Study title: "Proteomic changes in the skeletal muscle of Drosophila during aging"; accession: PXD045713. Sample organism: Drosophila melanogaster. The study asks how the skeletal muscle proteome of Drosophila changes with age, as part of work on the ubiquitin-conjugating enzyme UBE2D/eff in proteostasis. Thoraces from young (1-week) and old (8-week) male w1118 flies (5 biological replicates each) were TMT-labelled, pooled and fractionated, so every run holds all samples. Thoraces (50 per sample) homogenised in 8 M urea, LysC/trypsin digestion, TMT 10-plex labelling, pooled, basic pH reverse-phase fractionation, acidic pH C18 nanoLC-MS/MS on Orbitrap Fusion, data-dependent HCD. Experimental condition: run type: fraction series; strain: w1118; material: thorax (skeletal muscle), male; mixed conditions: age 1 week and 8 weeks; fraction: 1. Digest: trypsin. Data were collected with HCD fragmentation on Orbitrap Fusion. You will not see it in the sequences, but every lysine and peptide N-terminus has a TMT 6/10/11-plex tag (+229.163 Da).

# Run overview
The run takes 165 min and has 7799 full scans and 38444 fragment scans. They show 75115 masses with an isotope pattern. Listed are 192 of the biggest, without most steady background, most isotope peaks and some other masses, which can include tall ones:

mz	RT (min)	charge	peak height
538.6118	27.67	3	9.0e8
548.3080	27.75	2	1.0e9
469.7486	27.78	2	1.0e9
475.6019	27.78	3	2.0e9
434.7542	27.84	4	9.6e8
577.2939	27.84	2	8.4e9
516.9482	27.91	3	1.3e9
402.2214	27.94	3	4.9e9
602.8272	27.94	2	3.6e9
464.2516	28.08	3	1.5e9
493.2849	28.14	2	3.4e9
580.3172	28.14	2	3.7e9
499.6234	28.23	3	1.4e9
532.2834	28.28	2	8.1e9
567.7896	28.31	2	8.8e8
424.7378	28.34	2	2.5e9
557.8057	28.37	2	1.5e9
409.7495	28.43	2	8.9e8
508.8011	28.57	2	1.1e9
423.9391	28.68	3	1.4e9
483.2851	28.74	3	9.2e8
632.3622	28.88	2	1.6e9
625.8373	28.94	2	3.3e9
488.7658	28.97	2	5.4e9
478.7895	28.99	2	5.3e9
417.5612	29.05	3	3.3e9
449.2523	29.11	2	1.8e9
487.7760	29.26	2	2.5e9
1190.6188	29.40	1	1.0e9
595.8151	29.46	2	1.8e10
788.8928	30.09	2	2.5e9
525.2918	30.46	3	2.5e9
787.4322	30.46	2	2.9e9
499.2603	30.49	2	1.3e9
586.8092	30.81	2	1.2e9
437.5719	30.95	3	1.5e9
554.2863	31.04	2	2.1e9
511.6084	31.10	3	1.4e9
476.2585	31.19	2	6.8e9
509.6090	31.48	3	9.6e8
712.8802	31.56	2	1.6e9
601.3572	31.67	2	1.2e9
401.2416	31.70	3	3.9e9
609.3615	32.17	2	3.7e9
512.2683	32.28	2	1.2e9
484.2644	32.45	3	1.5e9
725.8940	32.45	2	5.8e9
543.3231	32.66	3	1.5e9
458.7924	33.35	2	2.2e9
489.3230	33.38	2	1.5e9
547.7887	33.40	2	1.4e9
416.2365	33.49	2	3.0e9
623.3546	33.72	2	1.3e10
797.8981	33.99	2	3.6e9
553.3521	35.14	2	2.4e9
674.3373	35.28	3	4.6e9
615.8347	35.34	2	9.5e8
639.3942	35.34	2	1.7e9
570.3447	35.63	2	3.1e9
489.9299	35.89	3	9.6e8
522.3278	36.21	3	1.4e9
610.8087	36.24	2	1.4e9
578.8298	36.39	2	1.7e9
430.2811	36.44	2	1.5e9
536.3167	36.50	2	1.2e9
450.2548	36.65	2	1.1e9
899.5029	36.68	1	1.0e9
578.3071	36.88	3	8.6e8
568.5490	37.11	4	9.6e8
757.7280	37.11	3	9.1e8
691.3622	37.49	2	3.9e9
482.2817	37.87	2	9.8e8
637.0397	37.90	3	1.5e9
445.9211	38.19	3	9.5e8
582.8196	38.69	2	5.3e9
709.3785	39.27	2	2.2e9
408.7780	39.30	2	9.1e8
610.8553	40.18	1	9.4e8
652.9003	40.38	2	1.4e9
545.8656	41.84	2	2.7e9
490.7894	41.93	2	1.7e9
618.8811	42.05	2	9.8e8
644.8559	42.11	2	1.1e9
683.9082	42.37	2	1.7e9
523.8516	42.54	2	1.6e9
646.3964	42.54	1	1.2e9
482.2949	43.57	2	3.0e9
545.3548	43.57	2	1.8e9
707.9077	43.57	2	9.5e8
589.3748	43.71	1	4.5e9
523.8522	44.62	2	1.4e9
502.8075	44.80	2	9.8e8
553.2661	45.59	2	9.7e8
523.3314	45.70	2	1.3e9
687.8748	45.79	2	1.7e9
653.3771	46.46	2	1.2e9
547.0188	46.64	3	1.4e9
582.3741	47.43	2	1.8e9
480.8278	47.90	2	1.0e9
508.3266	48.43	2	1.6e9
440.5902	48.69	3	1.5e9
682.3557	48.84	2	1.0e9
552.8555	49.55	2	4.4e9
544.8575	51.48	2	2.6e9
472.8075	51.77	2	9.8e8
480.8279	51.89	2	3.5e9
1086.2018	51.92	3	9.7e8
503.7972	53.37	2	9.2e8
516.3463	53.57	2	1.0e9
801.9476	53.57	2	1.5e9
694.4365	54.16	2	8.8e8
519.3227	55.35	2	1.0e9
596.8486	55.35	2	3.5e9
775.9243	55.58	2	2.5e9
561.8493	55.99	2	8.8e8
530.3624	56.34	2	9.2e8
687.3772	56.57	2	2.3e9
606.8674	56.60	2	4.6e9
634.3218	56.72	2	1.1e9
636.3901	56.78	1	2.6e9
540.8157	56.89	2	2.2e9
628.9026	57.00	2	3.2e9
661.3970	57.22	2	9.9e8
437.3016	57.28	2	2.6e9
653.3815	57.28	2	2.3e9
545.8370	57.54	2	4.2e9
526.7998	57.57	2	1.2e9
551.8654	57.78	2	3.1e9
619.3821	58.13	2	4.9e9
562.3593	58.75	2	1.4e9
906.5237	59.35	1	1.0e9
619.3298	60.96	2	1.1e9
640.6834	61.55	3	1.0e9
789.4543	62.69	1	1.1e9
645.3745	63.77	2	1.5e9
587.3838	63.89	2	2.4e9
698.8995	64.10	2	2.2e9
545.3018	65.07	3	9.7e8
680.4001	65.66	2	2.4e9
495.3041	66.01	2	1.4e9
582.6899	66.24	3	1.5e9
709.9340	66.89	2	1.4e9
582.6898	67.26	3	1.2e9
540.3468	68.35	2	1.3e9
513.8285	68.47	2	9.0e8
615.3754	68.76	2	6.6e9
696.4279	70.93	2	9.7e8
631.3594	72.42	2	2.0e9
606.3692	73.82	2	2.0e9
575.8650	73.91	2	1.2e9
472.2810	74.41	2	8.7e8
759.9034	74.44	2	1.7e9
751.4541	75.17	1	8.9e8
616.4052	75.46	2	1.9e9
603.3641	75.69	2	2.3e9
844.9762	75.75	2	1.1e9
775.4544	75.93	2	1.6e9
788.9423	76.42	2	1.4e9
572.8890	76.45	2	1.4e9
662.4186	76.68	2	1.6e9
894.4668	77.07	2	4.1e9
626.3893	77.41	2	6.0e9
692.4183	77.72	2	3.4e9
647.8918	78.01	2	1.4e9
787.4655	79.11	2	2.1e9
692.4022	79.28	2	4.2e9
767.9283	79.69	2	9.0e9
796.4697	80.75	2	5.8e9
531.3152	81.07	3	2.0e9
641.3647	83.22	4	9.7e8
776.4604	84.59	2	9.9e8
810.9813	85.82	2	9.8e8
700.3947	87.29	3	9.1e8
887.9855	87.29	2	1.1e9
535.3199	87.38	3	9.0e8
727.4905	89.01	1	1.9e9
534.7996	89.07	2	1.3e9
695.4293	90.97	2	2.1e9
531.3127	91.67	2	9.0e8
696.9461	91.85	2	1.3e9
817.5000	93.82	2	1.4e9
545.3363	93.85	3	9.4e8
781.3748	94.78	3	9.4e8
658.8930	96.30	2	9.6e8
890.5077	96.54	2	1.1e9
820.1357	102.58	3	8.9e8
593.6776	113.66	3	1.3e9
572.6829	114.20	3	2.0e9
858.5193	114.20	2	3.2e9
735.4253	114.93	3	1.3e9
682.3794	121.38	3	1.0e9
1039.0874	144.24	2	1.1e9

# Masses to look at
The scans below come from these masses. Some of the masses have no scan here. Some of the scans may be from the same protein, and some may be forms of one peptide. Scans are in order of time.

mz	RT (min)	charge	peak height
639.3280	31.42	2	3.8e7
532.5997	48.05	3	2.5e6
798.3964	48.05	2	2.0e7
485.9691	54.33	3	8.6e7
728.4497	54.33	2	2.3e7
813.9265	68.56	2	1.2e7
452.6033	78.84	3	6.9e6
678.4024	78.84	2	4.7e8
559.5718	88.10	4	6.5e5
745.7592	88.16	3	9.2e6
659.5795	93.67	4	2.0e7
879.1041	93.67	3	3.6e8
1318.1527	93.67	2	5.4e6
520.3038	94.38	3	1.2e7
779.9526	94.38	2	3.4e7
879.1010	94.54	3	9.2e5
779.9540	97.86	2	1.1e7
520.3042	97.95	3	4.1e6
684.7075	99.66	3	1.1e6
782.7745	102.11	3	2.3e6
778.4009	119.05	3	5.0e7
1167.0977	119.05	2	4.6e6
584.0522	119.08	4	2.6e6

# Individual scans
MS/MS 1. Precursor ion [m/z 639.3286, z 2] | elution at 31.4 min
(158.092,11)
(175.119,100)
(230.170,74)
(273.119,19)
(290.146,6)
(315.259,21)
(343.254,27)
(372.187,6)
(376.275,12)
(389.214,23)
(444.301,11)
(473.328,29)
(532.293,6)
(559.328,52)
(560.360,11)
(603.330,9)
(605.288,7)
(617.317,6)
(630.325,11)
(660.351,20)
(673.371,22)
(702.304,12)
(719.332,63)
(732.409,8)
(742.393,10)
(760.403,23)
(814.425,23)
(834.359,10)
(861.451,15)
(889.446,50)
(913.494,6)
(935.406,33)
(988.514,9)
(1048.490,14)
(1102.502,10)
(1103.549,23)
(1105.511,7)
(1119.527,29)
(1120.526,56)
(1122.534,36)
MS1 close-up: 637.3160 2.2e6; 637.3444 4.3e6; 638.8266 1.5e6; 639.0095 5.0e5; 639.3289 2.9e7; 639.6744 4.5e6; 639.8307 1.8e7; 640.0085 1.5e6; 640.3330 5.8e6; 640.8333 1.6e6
Peptide call: LTDNSEVDR
Match confidence: 99%
Source protein: SD03870p (Dmel\CG10376, Q9VJ61)
Assignments: 158.092 = y(1)-NH3; 175.119 = y(1); 230.170 = tag ion; 273.119 = y(2)-NH3; 290.146 = y(2); 315.259 = a(1); 343.254 = b(1); 372.187 = y(3)-NH3; 389.214 = y(3); 444.301 = b(2); 559.328 = b(3); 605.288 = y(5); 630.325 = prec-H2O^2; 673.371 = b(4); 702.304 = y(6)-NH3; 719.332 = y(6); 732.409 = a(5); 742.393 = b(5)-H2O; 760.403 = b(5); 834.359 = y(7); 861.451 = a(6); 889.446 = b(6); 935.406 = y(8); 988.514 = b(7); 1103.549 = b(8)
Likely interfering peptide: SQSAGPGVAENESPK, charge 3, m/z 639.34; its peaks: 376.275 = y(1); 473.328 = y(2); 532.293 = b(3); 560.360 = y(3); 603.330 = b(4); 660.351 = b(5); 814.425 = b(7); 913.494 = b(8)

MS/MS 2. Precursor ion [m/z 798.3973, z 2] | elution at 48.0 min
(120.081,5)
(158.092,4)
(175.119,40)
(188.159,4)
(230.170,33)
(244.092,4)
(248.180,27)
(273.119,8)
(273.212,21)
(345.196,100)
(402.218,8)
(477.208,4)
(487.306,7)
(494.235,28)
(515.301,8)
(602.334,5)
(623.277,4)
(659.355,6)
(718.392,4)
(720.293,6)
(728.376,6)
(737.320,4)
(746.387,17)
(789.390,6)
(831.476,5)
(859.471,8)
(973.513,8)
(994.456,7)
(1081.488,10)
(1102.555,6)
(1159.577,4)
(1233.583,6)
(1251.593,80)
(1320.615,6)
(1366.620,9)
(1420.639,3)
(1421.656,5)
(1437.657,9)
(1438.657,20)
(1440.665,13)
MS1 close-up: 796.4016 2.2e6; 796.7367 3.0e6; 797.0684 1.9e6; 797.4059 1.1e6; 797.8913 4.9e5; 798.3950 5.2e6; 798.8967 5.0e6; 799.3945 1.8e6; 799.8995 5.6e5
Peptide call: DGISGSINEGFDR
Match confidence: 99%
Source protein: Tetraspanin (Tsp42Ei, Q9NB12)
Assignments: 120.081 = F immonium; 158.092 = y(1)-NH3; 175.119 = y(1); 230.170 = tag ion; 244.092 = internal NE; 273.119 = y(2)-NH3; 345.196 = b(1); 402.218 = b(2); 477.208 = y(4)-NH3; 487.306 = a(3); 494.235 = y(4); 515.301 = b(3); 602.334 = b(4); 623.277 = y(5); 659.355 = b(5); 718.392 = a(6); 720.293 = y(6)-NH3; 728.376 = b(6)-H2O; 737.320 = y(6); 746.387 = b(6); 789.390 = prec-H2O^2; 831.476 = a(7); 859.471 = b(7); 973.513 = b(8); 994.456 = y(9); 1081.488 = y(10); 1102.555 = b(9); 1159.577 = b(10); 1233.583 = y(12)-H2O; 1251.593 = y(12)

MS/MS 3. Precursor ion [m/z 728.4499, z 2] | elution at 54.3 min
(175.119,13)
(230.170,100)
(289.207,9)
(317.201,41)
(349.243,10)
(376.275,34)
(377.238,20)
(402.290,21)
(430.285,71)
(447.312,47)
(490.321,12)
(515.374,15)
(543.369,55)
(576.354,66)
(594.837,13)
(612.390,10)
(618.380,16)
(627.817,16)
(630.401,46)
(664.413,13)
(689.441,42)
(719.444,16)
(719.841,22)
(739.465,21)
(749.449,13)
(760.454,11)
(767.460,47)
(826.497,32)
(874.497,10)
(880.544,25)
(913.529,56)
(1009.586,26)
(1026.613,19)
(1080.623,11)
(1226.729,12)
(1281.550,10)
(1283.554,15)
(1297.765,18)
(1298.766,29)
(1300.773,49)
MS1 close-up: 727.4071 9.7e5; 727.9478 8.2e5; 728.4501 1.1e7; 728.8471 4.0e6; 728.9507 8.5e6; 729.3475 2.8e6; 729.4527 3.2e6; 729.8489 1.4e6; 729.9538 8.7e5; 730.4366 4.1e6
Peptide call: SLISHIEAK
Match confidence: 99%
Source protein: HL01515p (Dmel\CG5973, Q9VM11)
Assignments: 230.170 = tag ion; 289.207 = a(1); 317.201 = b(1); 376.275 = y(1); 402.290 = a(2); 430.285 = b(2); 447.312 = y(2); 515.374 = a(3); 543.369 = b(3); 576.354 = y(3); 612.390 = b(4)-H2O; 630.401 = b(4); 689.441 = y(4); 719.444 = prec-H2O^2; 739.465 = a(5); 749.449 = b(5)-H2O; 767.460 = b(5); 826.497 = y(5); 880.544 = b(6); 913.529 = y(6); 1009.586 = b(7); 1026.613 = y(7); 1080.623 = b(8)

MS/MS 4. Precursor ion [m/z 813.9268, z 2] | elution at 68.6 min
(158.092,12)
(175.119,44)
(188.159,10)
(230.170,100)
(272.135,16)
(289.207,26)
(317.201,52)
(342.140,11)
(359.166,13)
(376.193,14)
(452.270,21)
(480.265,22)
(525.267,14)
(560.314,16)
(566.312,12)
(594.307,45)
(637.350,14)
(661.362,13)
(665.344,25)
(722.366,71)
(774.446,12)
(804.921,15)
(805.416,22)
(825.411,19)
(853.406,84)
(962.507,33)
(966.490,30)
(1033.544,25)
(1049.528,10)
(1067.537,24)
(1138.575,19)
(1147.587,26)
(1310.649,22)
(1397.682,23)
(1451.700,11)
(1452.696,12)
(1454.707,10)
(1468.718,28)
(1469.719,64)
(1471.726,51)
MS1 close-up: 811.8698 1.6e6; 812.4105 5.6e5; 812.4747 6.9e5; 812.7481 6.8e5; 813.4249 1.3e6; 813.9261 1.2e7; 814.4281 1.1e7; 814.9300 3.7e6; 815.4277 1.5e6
Peptide call: SYNAGMLTALSNR
Match confidence: 99%
Source protein: NADH-ubiquinone oxidoreductase chain 5 (mt:ND5, P18932)
Assignments: 158.092 = y(1)-NH3; 175.119 = y(1); 230.170 = tag ion; 272.135 = y(2)-NH3; 289.207 = a(1); 317.201 = b(1); 359.166 = y(3)-NH3; 376.193 = y(3); 452.270 = a(2); 480.265 = b(2); 560.314 = y(5); 566.312 = a(3); 594.307 = b(3); 637.350 = a(4); 661.362 = y(6); 665.344 = b(4); 722.366 = b(5); 774.446 = y(7); 804.921 = prec-H2O^2; 805.416 = prec-NH3^2; 825.411 = a(6); 853.406 = b(6); 962.507 = y(9); 966.490 = b(7); 1033.544 = y(10); 1049.528 = b(8)-H2O; 1067.537 = b(8); 1138.575 = b(9); 1147.587 = y(11); 1310.649 = y(12)

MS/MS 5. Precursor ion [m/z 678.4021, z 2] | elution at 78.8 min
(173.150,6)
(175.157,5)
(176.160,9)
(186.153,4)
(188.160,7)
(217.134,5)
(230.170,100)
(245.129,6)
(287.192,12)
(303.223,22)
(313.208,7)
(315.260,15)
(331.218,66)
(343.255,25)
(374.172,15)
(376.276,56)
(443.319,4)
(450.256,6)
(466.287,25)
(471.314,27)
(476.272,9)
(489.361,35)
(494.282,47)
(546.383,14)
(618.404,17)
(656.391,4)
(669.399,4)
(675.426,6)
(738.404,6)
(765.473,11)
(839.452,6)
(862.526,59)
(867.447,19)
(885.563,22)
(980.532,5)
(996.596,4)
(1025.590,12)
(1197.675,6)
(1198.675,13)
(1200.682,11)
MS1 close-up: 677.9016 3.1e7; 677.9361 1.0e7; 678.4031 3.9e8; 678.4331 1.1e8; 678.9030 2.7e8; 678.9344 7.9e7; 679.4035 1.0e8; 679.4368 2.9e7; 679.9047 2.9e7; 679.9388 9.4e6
Peptide call: TYPFEIK
Match confidence: 99%
Source protein: Probable pseudouridine-5'-phosphatase (Gs1l, Q94529)
Assignments: 217.134 = internal PF-CO; 230.170 = tag ion; 245.129 = internal PF; 303.223 = a(1); 331.218 = b(1); 374.172 = internal PFE; 376.276 = y(1); 466.287 = a(2); 476.272 = b(2)-H2O; 489.361 = y(2); 494.282 = b(2); 618.404 = y(3); 669.399 = prec-H2O^2; 738.404 = b(4); 765.473 = y(4); 839.452 = a(5); 862.526 = y(5); 867.447 = b(5); 980.532 = b(6); 1025.590 = y(6)

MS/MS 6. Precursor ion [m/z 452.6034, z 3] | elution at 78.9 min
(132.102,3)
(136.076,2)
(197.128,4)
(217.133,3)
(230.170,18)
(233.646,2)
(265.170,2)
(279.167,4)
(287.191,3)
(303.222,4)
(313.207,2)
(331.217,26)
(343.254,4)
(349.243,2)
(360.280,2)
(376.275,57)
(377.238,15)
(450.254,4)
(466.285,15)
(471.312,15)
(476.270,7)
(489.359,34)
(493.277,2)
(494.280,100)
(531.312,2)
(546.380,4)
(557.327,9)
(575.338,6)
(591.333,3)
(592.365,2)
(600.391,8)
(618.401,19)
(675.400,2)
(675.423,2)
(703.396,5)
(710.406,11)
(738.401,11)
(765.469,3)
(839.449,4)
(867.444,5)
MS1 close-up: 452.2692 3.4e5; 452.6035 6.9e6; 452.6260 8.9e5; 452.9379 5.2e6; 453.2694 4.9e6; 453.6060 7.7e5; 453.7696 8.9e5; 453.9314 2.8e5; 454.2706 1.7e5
The same neutral mass as scan 5, at another charge and at about the same time. Shared peaks include that scan's b(1), b(2), b(4), b(5), y(1), y(2), y(3) and y(4).
Peptide call: TYPFEIK
Match confidence: 99%
Source protein: Probable pseudouridine-5'-phosphatase (Gs1l, Q94529)
Assignments: 136.076 = Y immonium; 230.170 = tag ion; 303.222 = a(1); 331.217 = b(1); 376.275 = y(1); 466.285 = a(2); 476.270 = b(2)-H2O; 489.359 = y(2); 494.280 = b(2); 591.333 = b(3); 600.391 = y(3)-H2O; 618.401 = y(3); 710.406 = a(4); 738.401 = b(4); 765.469 = y(4); 839.449 = a(5); 867.444 = b(5)

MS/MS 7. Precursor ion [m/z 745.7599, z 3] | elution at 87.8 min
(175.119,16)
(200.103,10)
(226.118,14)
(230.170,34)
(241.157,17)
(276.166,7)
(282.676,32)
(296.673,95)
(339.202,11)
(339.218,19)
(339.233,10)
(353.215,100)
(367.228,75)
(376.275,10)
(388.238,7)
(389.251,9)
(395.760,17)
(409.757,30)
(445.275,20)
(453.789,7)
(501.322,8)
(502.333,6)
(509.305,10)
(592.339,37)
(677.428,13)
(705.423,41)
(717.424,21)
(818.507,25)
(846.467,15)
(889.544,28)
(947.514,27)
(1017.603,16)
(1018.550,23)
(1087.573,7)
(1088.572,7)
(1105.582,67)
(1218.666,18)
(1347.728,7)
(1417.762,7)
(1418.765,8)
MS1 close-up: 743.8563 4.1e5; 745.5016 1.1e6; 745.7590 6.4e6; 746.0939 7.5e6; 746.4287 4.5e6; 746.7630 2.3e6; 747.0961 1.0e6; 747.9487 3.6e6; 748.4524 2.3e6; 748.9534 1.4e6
Peptide call: HPQLIAQISATENTILTR
Match confidence: 99%
Source protein: Acyl-CoA synthetase X3 (Acsx3, Q9VDU1)
Assignments: 175.119 = y(1); 200.103 = internal AQ; 226.118 = internal PQ; 230.170 = tag ion; 276.166 = y(2); 296.673 = b(3)^2; 339.202 = internal PQL; 339.233 = a(1); 353.215 = b(4)^2; 367.228 = b(1); 389.251 = y(3); 409.757 = b(5)^2; 445.275 = b(6)^2; 502.333 = y(4); 509.305 = b(7)^2; 592.339 = b(3); 677.428 = a(4); 705.423 = b(4); 717.424 = y(6); 818.507 = b(5); 846.467 = y(7); 889.544 = b(6); 947.514 = y(8); 1017.603 = b(7); 1018.550 = y(9); 1087.573 = y(10)-H2O; 1088.572 = y(10)-H2O M+1; 1105.582 = y(10); 1218.666 = y(11); 1417.762 = y(13); 1418.765 = y(13) M+1

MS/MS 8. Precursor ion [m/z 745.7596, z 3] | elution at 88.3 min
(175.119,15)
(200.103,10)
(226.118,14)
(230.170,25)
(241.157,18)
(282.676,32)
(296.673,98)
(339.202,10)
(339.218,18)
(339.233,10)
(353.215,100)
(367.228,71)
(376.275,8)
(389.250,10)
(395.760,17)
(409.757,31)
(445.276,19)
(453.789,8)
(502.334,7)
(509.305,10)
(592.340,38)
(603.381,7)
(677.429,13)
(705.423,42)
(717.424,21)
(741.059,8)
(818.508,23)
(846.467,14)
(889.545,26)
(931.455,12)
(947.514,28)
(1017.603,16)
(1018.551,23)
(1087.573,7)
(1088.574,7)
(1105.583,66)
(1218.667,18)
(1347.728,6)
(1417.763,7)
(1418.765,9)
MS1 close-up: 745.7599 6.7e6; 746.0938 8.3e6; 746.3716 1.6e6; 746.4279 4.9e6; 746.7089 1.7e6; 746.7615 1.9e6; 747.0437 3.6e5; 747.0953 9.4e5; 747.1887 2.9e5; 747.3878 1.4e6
Same precursor as scan 7 and at about the same time. Shared peaks include that scan's y(4), y(6), y(7), y(8), y(9), y(10), y(11) and y(13).
Peptide call: HPQLIAQISATENTILTR
Match confidence: 99%
Source protein: Acyl-CoA synthetase X3 (Acsx3, Q9VDU1)
Assignments: 175.119 = y(1); 200.103 = internal AQ; 226.118 = internal PQ; 230.170 = tag ion; 296.673 = b(3)^2; 339.202 = internal PQL; 339.233 = a(1); 353.215 = b(4)^2; 367.228 = b(1); 389.250 = y(3); 409.757 = b(5)^2; 445.276 = b(6)^2; 502.334 = y(4); 509.305 = b(7)^2; 592.340 = b(3); 603.381 = y(5); 677.429 = a(4); 705.423 = b(4); 717.424 = y(6); 818.508 = b(5); 846.467 = y(7); 889.545 = b(6); 947.514 = y(8); 1017.603 = b(7); 1018.551 = y(9); 1087.573 = y(10)-H2O; 1088.574 = y(10)-H2O M+1; 1105.583 = y(10); 1218.667 = y(11); 1417.763 = y(13); 1418.765 = y(13) M+1

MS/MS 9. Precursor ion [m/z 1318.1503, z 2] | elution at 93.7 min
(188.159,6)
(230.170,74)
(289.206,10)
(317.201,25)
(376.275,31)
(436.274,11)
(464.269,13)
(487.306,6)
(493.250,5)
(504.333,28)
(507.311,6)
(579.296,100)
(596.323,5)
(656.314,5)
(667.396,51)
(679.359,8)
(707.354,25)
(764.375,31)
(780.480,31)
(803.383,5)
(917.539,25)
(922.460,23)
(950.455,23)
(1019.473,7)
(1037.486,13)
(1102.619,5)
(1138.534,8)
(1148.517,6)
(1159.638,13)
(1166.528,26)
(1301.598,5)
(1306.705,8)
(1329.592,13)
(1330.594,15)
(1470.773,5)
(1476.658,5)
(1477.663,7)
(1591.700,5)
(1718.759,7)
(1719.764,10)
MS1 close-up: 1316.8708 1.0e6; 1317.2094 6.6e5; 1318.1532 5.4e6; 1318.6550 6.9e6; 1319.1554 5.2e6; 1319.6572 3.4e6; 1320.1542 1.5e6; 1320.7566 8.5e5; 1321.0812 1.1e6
Peptide call: SFDQGWSEYFGGQHLYQK
Match confidence: 99%
Source protein: NADH-ubiquinone oxidoreductase chain 5 (mt:ND5, P18932)
Assignments: 230.170 = tag ion; 289.206 = a(1); 317.201 = b(1); 376.275 = y(1); 436.274 = a(2); 464.269 = b(2); 487.306 = y(2)-NH3; 504.333 = y(2); 579.296 = b(3); 667.396 = y(3); 679.359 = a(4); 707.354 = b(4); 764.375 = b(5); 780.480 = y(4); 917.539 = y(5); 922.460 = a(6); 950.455 = b(6); 1019.473 = b(7)-H2O; 1037.486 = b(7); 1102.619 = y(7); 1138.534 = a(8); 1148.517 = b(8)-H2O; 1159.638 = y(8); 1166.528 = b(8); 1301.598 = a(9); 1306.705 = y(9); 1329.592 = b(9); 1330.594 = b(9) M+1; 1476.658 = b(10); 1477.663 = b(10) M+1; 1718.759 = b(13); 1719.764 = b(13) M+1

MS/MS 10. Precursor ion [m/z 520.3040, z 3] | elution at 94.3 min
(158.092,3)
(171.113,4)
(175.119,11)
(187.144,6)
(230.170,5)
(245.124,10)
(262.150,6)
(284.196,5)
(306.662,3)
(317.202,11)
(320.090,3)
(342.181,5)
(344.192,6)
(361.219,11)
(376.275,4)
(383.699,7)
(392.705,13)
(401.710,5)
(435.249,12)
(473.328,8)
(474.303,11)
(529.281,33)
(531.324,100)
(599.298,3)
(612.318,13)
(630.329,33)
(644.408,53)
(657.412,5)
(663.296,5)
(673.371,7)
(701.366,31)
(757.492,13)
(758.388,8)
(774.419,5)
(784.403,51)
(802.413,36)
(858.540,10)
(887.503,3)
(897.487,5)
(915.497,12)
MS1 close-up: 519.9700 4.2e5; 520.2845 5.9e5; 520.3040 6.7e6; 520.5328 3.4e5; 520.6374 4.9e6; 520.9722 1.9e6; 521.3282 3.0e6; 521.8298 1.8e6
Peptide call: SPDTATLLGIVSR
Match confidence: 99%
Source protein: ATP-dependent 6-phosphofructokinase (Pfk, P52034)
Assignments: 158.092 = y(1)-NH3; 171.113 = internal LG; 175.119 = y(1); 230.170 = tag ion; 245.124 = y(2)-NH3; 262.150 = y(2); 284.196 = internal LLG; 317.202 = b(1); 344.192 = y(3)-NH3; 361.219 = y(3); 474.303 = y(4); 529.281 = b(3); 531.324 = y(5); 612.318 = b(4)-H2O; 630.329 = b(4); 644.408 = y(6); 673.371 = a(5); 701.366 = b(5); 757.492 = y(7); 774.419 = a(6); 784.403 = b(6)-H2O; 802.413 = b(6); 858.540 = y(8); 887.503 = a(7); 897.487 = b(7)-H2O; 915.497 = b(7)

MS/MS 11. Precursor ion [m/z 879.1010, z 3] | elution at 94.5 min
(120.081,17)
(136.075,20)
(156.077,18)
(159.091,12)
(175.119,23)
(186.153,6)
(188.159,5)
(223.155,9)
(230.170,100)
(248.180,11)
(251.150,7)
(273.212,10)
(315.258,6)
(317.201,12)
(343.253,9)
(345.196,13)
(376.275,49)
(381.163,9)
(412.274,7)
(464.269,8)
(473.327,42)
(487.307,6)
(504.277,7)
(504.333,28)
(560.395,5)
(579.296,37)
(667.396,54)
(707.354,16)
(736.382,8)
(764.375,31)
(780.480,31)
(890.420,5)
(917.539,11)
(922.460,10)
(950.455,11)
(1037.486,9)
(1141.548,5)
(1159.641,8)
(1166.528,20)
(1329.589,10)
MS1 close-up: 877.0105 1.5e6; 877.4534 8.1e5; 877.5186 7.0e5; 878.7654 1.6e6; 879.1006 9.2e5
The same neutral mass as scan 9, in a different charge state. Recurring here: scan 9's b(8), b(9), y(1), y(2), y(3), y(4), y(5) and y(8).
Peptide call: SFDQGWSEYFGGQHLYQK
Match confidence: 99%
Source protein: NADH-ubiquinone oxidoreductase chain 5 (mt:ND5, P18932)
Assignments: 120.081 = F immonium; 136.075 = Y immonium; 159.091 = W immonium; 223.155 = internal HL-CO; 230.170 = tag ion; 251.150 = internal HL; 317.201 = b(1); 376.275 = y(1); 464.269 = b(2); 487.307 = y(2)-NH3; 504.333 = y(2); 579.296 = b(3); 667.396 = y(3); 707.354 = b(4); 736.382 = a(5); 764.375 = b(5); 780.480 = y(4); 917.539 = y(5); 922.460 = a(6); 950.455 = b(6); 1037.486 = b(7); 1159.641 = y(8); 1166.528 = b(8); 1329.589 = b(9)

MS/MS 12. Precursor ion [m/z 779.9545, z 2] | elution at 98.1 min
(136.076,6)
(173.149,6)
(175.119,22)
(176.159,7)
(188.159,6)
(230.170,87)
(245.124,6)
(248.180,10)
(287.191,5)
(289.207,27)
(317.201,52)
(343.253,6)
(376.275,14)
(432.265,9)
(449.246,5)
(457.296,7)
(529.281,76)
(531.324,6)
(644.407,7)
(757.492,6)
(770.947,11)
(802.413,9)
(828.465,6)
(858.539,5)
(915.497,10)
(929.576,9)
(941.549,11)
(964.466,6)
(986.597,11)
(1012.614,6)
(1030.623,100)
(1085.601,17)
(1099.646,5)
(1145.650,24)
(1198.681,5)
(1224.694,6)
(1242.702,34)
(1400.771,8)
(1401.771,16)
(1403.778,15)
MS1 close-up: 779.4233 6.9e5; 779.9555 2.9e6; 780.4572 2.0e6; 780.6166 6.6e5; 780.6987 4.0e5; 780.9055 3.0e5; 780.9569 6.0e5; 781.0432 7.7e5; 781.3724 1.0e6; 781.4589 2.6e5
The same neutral mass as scan 10, at another charge, but 4 min later. Recurring here: scan 10's b(3), b(6), b(7), y(1), y(5), y(6), y(7) and y(8).
Peptide call: SPDTATLLGIVSR
Match confidence: 99%
Source protein: ATP-dependent 6-phosphofructokinase (Pfk, P52034)
Assignments: 175.119 = y(1); 230.170 = tag ion; 245.124 = y(2)-NH3; 289.207 = a(1); 317.201 = b(1); 529.281 = b(3); 531.324 = y(5); 644.407 = y(6); 757.492 = y(7); 770.947 = prec-H2O^2; 802.413 = b(6); 858.539 = y(8); 915.497 = b(7); 929.576 = y(9); 1012.614 = y(10)-H2O; 1030.623 = y(10); 1085.601 = b(9); 1145.650 = y(11); 1198.681 = b(10); 1224.694 = y(12)-H2O; 1242.702 = y(12)

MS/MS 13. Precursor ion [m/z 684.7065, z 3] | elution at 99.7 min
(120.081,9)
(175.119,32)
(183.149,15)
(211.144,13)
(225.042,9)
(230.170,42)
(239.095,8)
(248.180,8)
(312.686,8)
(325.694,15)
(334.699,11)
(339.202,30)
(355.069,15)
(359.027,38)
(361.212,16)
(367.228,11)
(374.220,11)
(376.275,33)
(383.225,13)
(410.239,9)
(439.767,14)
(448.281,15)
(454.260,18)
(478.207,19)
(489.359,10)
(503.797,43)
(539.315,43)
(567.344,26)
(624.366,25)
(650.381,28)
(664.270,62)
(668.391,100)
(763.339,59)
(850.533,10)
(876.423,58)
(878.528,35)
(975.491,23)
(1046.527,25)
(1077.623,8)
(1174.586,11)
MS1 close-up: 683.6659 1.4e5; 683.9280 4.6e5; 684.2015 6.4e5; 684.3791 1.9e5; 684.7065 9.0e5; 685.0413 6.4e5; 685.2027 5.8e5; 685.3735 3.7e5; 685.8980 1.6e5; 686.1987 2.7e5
Peptide call: HSLTPLQAVLVGEMGDR
Match confidence: 99%
Source protein: Tubulin-specific chaperone D (Tbcd, Q9VQ78)
Assignments: 175.119 = y(1); 183.149 = internal PL-CO; 211.144 = internal PL; 230.170 = tag ion; 325.694 = b(4)-H2O^2; 334.699 = b(4)^2; 339.202 = internal PLQ; 367.228 = b(1); 374.220 = b(5)-H2O^2; 383.225 = b(5)^2; 410.239 = internal PLQA; 439.767 = b(6)^2; 454.260 = b(2); 478.207 = y(4); 503.797 = b(7)^2; 539.315 = b(8)^2; 567.344 = b(3); 650.381 = b(4)-H2O; 664.270 = y(6); 668.391 = b(4); 763.339 = y(7); 850.533 = a(6); 876.423 = y(8); 878.528 = b(6); 975.491 = y(9); 1046.527 = y(10); 1077.623 = b(8); 1174.586 = y(11)

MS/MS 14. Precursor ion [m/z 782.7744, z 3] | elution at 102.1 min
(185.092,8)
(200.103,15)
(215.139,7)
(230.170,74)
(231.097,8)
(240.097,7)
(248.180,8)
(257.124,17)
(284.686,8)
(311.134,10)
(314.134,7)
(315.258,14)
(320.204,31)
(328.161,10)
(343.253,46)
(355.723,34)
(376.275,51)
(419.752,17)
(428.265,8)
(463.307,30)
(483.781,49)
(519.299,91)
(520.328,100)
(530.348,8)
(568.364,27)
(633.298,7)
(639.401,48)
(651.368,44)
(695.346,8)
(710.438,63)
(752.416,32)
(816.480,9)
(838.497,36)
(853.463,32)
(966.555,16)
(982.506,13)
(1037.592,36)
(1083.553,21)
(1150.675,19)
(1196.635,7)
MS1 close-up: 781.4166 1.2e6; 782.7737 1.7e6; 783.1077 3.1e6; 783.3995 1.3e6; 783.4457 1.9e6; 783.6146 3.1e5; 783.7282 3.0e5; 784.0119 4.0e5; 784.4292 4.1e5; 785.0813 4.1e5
Peptide call: IPQAAQQALLTETTMGSK
Match confidence: 99%
Source protein: Lethal (3) 04053 (l(3)04053, Q9VNR6)
Assignments: 200.103 = internal QA; 215.139 = internal LT; 230.170 = tag ion; 231.097 = internal TE; 257.124 = internal QQ; 315.258 = a(1); 328.161 = internal AQQ; 343.253 = b(1); 376.275 = y(1); 463.307 = y(2); 520.328 = y(3); 568.364 = b(3); 639.401 = b(4); 651.368 = y(4); 710.438 = b(5); 752.416 = y(5); 838.497 = b(6); 853.463 = y(6); 966.555 = b(7); 982.506 = y(7); 1037.592 = b(8); 1083.553 = y(8); 1150.675 = b(9); 1196.635 = y(9)

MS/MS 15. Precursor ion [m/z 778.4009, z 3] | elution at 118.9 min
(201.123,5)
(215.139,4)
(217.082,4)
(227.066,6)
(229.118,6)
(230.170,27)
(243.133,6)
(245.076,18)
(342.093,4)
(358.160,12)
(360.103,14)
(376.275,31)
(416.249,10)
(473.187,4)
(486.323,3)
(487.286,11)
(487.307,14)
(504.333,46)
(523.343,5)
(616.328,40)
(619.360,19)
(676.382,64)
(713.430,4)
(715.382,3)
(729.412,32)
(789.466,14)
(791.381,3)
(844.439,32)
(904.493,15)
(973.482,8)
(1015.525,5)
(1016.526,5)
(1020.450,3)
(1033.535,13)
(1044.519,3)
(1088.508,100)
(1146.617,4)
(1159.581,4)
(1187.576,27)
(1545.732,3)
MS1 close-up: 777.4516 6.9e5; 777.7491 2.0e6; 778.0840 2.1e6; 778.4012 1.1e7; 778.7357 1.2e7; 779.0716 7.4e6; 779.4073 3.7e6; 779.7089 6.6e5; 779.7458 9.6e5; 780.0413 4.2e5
Peptide call: WAEIDEDVIEDLGDQK
Match confidence: 99%
Source protein: Density-regulated protein homolog (DENR, Q9VX98)
Assignments: 201.123 = internal ID-CO; 215.139 = internal EI-CO; 217.082 = internal DE-CO; 227.066 = internal DE-H2O; 229.118 = internal ID; 230.170 = tag ion; 243.133 = internal EI; 245.076 = internal DE; 342.093 = internal DED-H2O; 358.160 = internal EID; 360.103 = internal DED; 376.275 = y(1); 416.249 = b(1); 473.187 = internal IDED; 486.323 = y(2)-H2O; 487.286 = b(2); 487.307 = y(2)-NH3; 504.333 = y(2); 616.328 = b(3); 619.360 = y(3); 676.382 = y(4); 729.412 = b(4); 789.466 = y(5); 844.439 = b(5); 904.493 = y(6); 973.482 = b(6); 1015.525 = y(7)-H2O; 1016.526 = y(7)-H2O M+1; 1033.535 = y(7); 1088.508 = b(7); 1146.617 = y(8); 1159.581 = a(8); 1187.576 = b(8)

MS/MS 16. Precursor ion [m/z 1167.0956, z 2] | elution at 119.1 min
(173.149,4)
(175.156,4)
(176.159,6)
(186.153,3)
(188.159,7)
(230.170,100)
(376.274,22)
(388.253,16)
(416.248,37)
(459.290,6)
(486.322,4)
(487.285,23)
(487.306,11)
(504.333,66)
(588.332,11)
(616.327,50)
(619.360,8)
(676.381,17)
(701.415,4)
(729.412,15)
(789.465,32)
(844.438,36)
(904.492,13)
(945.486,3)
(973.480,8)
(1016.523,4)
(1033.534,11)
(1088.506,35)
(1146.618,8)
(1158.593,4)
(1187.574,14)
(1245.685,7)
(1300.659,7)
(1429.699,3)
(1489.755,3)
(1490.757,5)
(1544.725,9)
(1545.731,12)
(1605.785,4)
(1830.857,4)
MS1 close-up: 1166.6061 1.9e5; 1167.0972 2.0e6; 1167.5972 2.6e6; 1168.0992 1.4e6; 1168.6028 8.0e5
Same neutral mass as scan 15, at another charge and at about the same time. The peaks in common include scan 15's y(1), y(2), y(3), y(4), y(5), y(6), y(7) and y(8).
Peptide call: WAEIDEDVIEDLGDQK
Match confidence: 99%
Source protein: Density-regulated protein homolog (DENR, Q9VX98)
Assignments: 230.170 = tag ion; 376.274 = y(1); 388.253 = a(1); 416.248 = b(1); 459.290 = a(2); 486.322 = y(2)-H2O; 487.285 = b(2); 487.306 = y(2)-NH3; 504.333 = y(2); 588.332 = a(3); 616.327 = b(3); 619.360 = y(3); 676.381 = y(4); 701.415 = a(4); 729.412 = b(4); 789.465 = y(5); 844.438 = b(5); 904.492 = y(6); 945.486 = a(6); 973.480 = b(6); 1033.534 = y(7); 1088.506 = b(7); 1146.618 = y(8); 1158.593 = prec-NH3^2; 1187.574 = b(8); 1245.685 = y(9); 1300.659 = b(9); 1429.699 = b(10); 1489.755 = y(11); 1490.757 = y(11) M+1; 1544.725 = b(11); 1545.731 = b(11) M+1

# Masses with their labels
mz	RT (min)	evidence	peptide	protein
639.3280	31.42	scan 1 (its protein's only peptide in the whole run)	LTDNSEVDR	SD03870p (Q9VJ61) (rests on one peptide)
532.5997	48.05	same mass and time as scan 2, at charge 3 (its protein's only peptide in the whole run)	DGISGSINEGFDR	Tsp42Ei (rests on one peptide)
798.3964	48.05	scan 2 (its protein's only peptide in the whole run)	DGISGSINEGFDR	Tsp42Ei (rests on one peptide)
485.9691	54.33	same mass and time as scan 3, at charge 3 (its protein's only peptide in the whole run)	SLISHIEAK	HL01515p (Q9VM11) (rests on one peptide)
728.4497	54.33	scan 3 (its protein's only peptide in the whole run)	SLISHIEAK	HL01515p (Q9VM11) (rests on one peptide)
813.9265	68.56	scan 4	SYNAGMLTALSNR	mt:ND5
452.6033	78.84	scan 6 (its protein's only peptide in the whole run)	TYPFEIK	Gs1l (rests on one peptide)
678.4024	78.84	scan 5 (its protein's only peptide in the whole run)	TYPFEIK	Gs1l (rests on one peptide)
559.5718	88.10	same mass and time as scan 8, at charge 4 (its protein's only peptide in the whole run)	HPQLIAQISATENTILTR	Acsx3 (rests on one peptide)
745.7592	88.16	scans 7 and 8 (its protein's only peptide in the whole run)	HPQLIAQISATENTILTR	Acsx3 (rests on one peptide)
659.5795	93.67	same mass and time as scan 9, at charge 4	SFDQGWSEYFGGQHLYQK	mt:ND5
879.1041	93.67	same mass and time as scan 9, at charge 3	SFDQGWSEYFGGQHLYQK	mt:ND5
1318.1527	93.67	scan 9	SFDQGWSEYFGGQHLYQK	mt:ND5
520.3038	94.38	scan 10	SPDTATLLGIVSR	Pfk
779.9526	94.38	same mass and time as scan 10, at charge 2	SPDTATLLGIVSR	Pfk
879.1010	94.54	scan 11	SFDQGWSEYFGGQHLYQK	mt:ND5
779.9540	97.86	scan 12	SPDTATLLGIVSR	Pfk
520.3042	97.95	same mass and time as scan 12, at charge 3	SPDTATLLGIVSR	Pfk
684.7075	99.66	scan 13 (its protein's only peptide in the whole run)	HSLTPLQAVLVGEMGDR	Tbcd (rests on one peptide)
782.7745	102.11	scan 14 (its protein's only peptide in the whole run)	IPQAAQQALLTETTMGSK	Lethal (3) 04053 (Q9VNR6) (rests on one peptide)
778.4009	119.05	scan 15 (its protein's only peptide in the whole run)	WAEIDEDVIEDLGDQK	DENR (rests on one peptide)
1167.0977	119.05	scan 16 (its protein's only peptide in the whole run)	WAEIDEDVIEDLGDQK	DENR (rests on one peptide)
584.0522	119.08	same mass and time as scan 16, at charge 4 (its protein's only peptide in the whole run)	WAEIDEDVIEDLGDQK	DENR (rests on one peptide)

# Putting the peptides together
- Scans 4, 9 and 11: 2 peptides of NADH-ubiquinone oxidoreductase chain 5 (mt:ND5, P18932). These scans cover residues 131-143 and 519-536 of its 572 residues.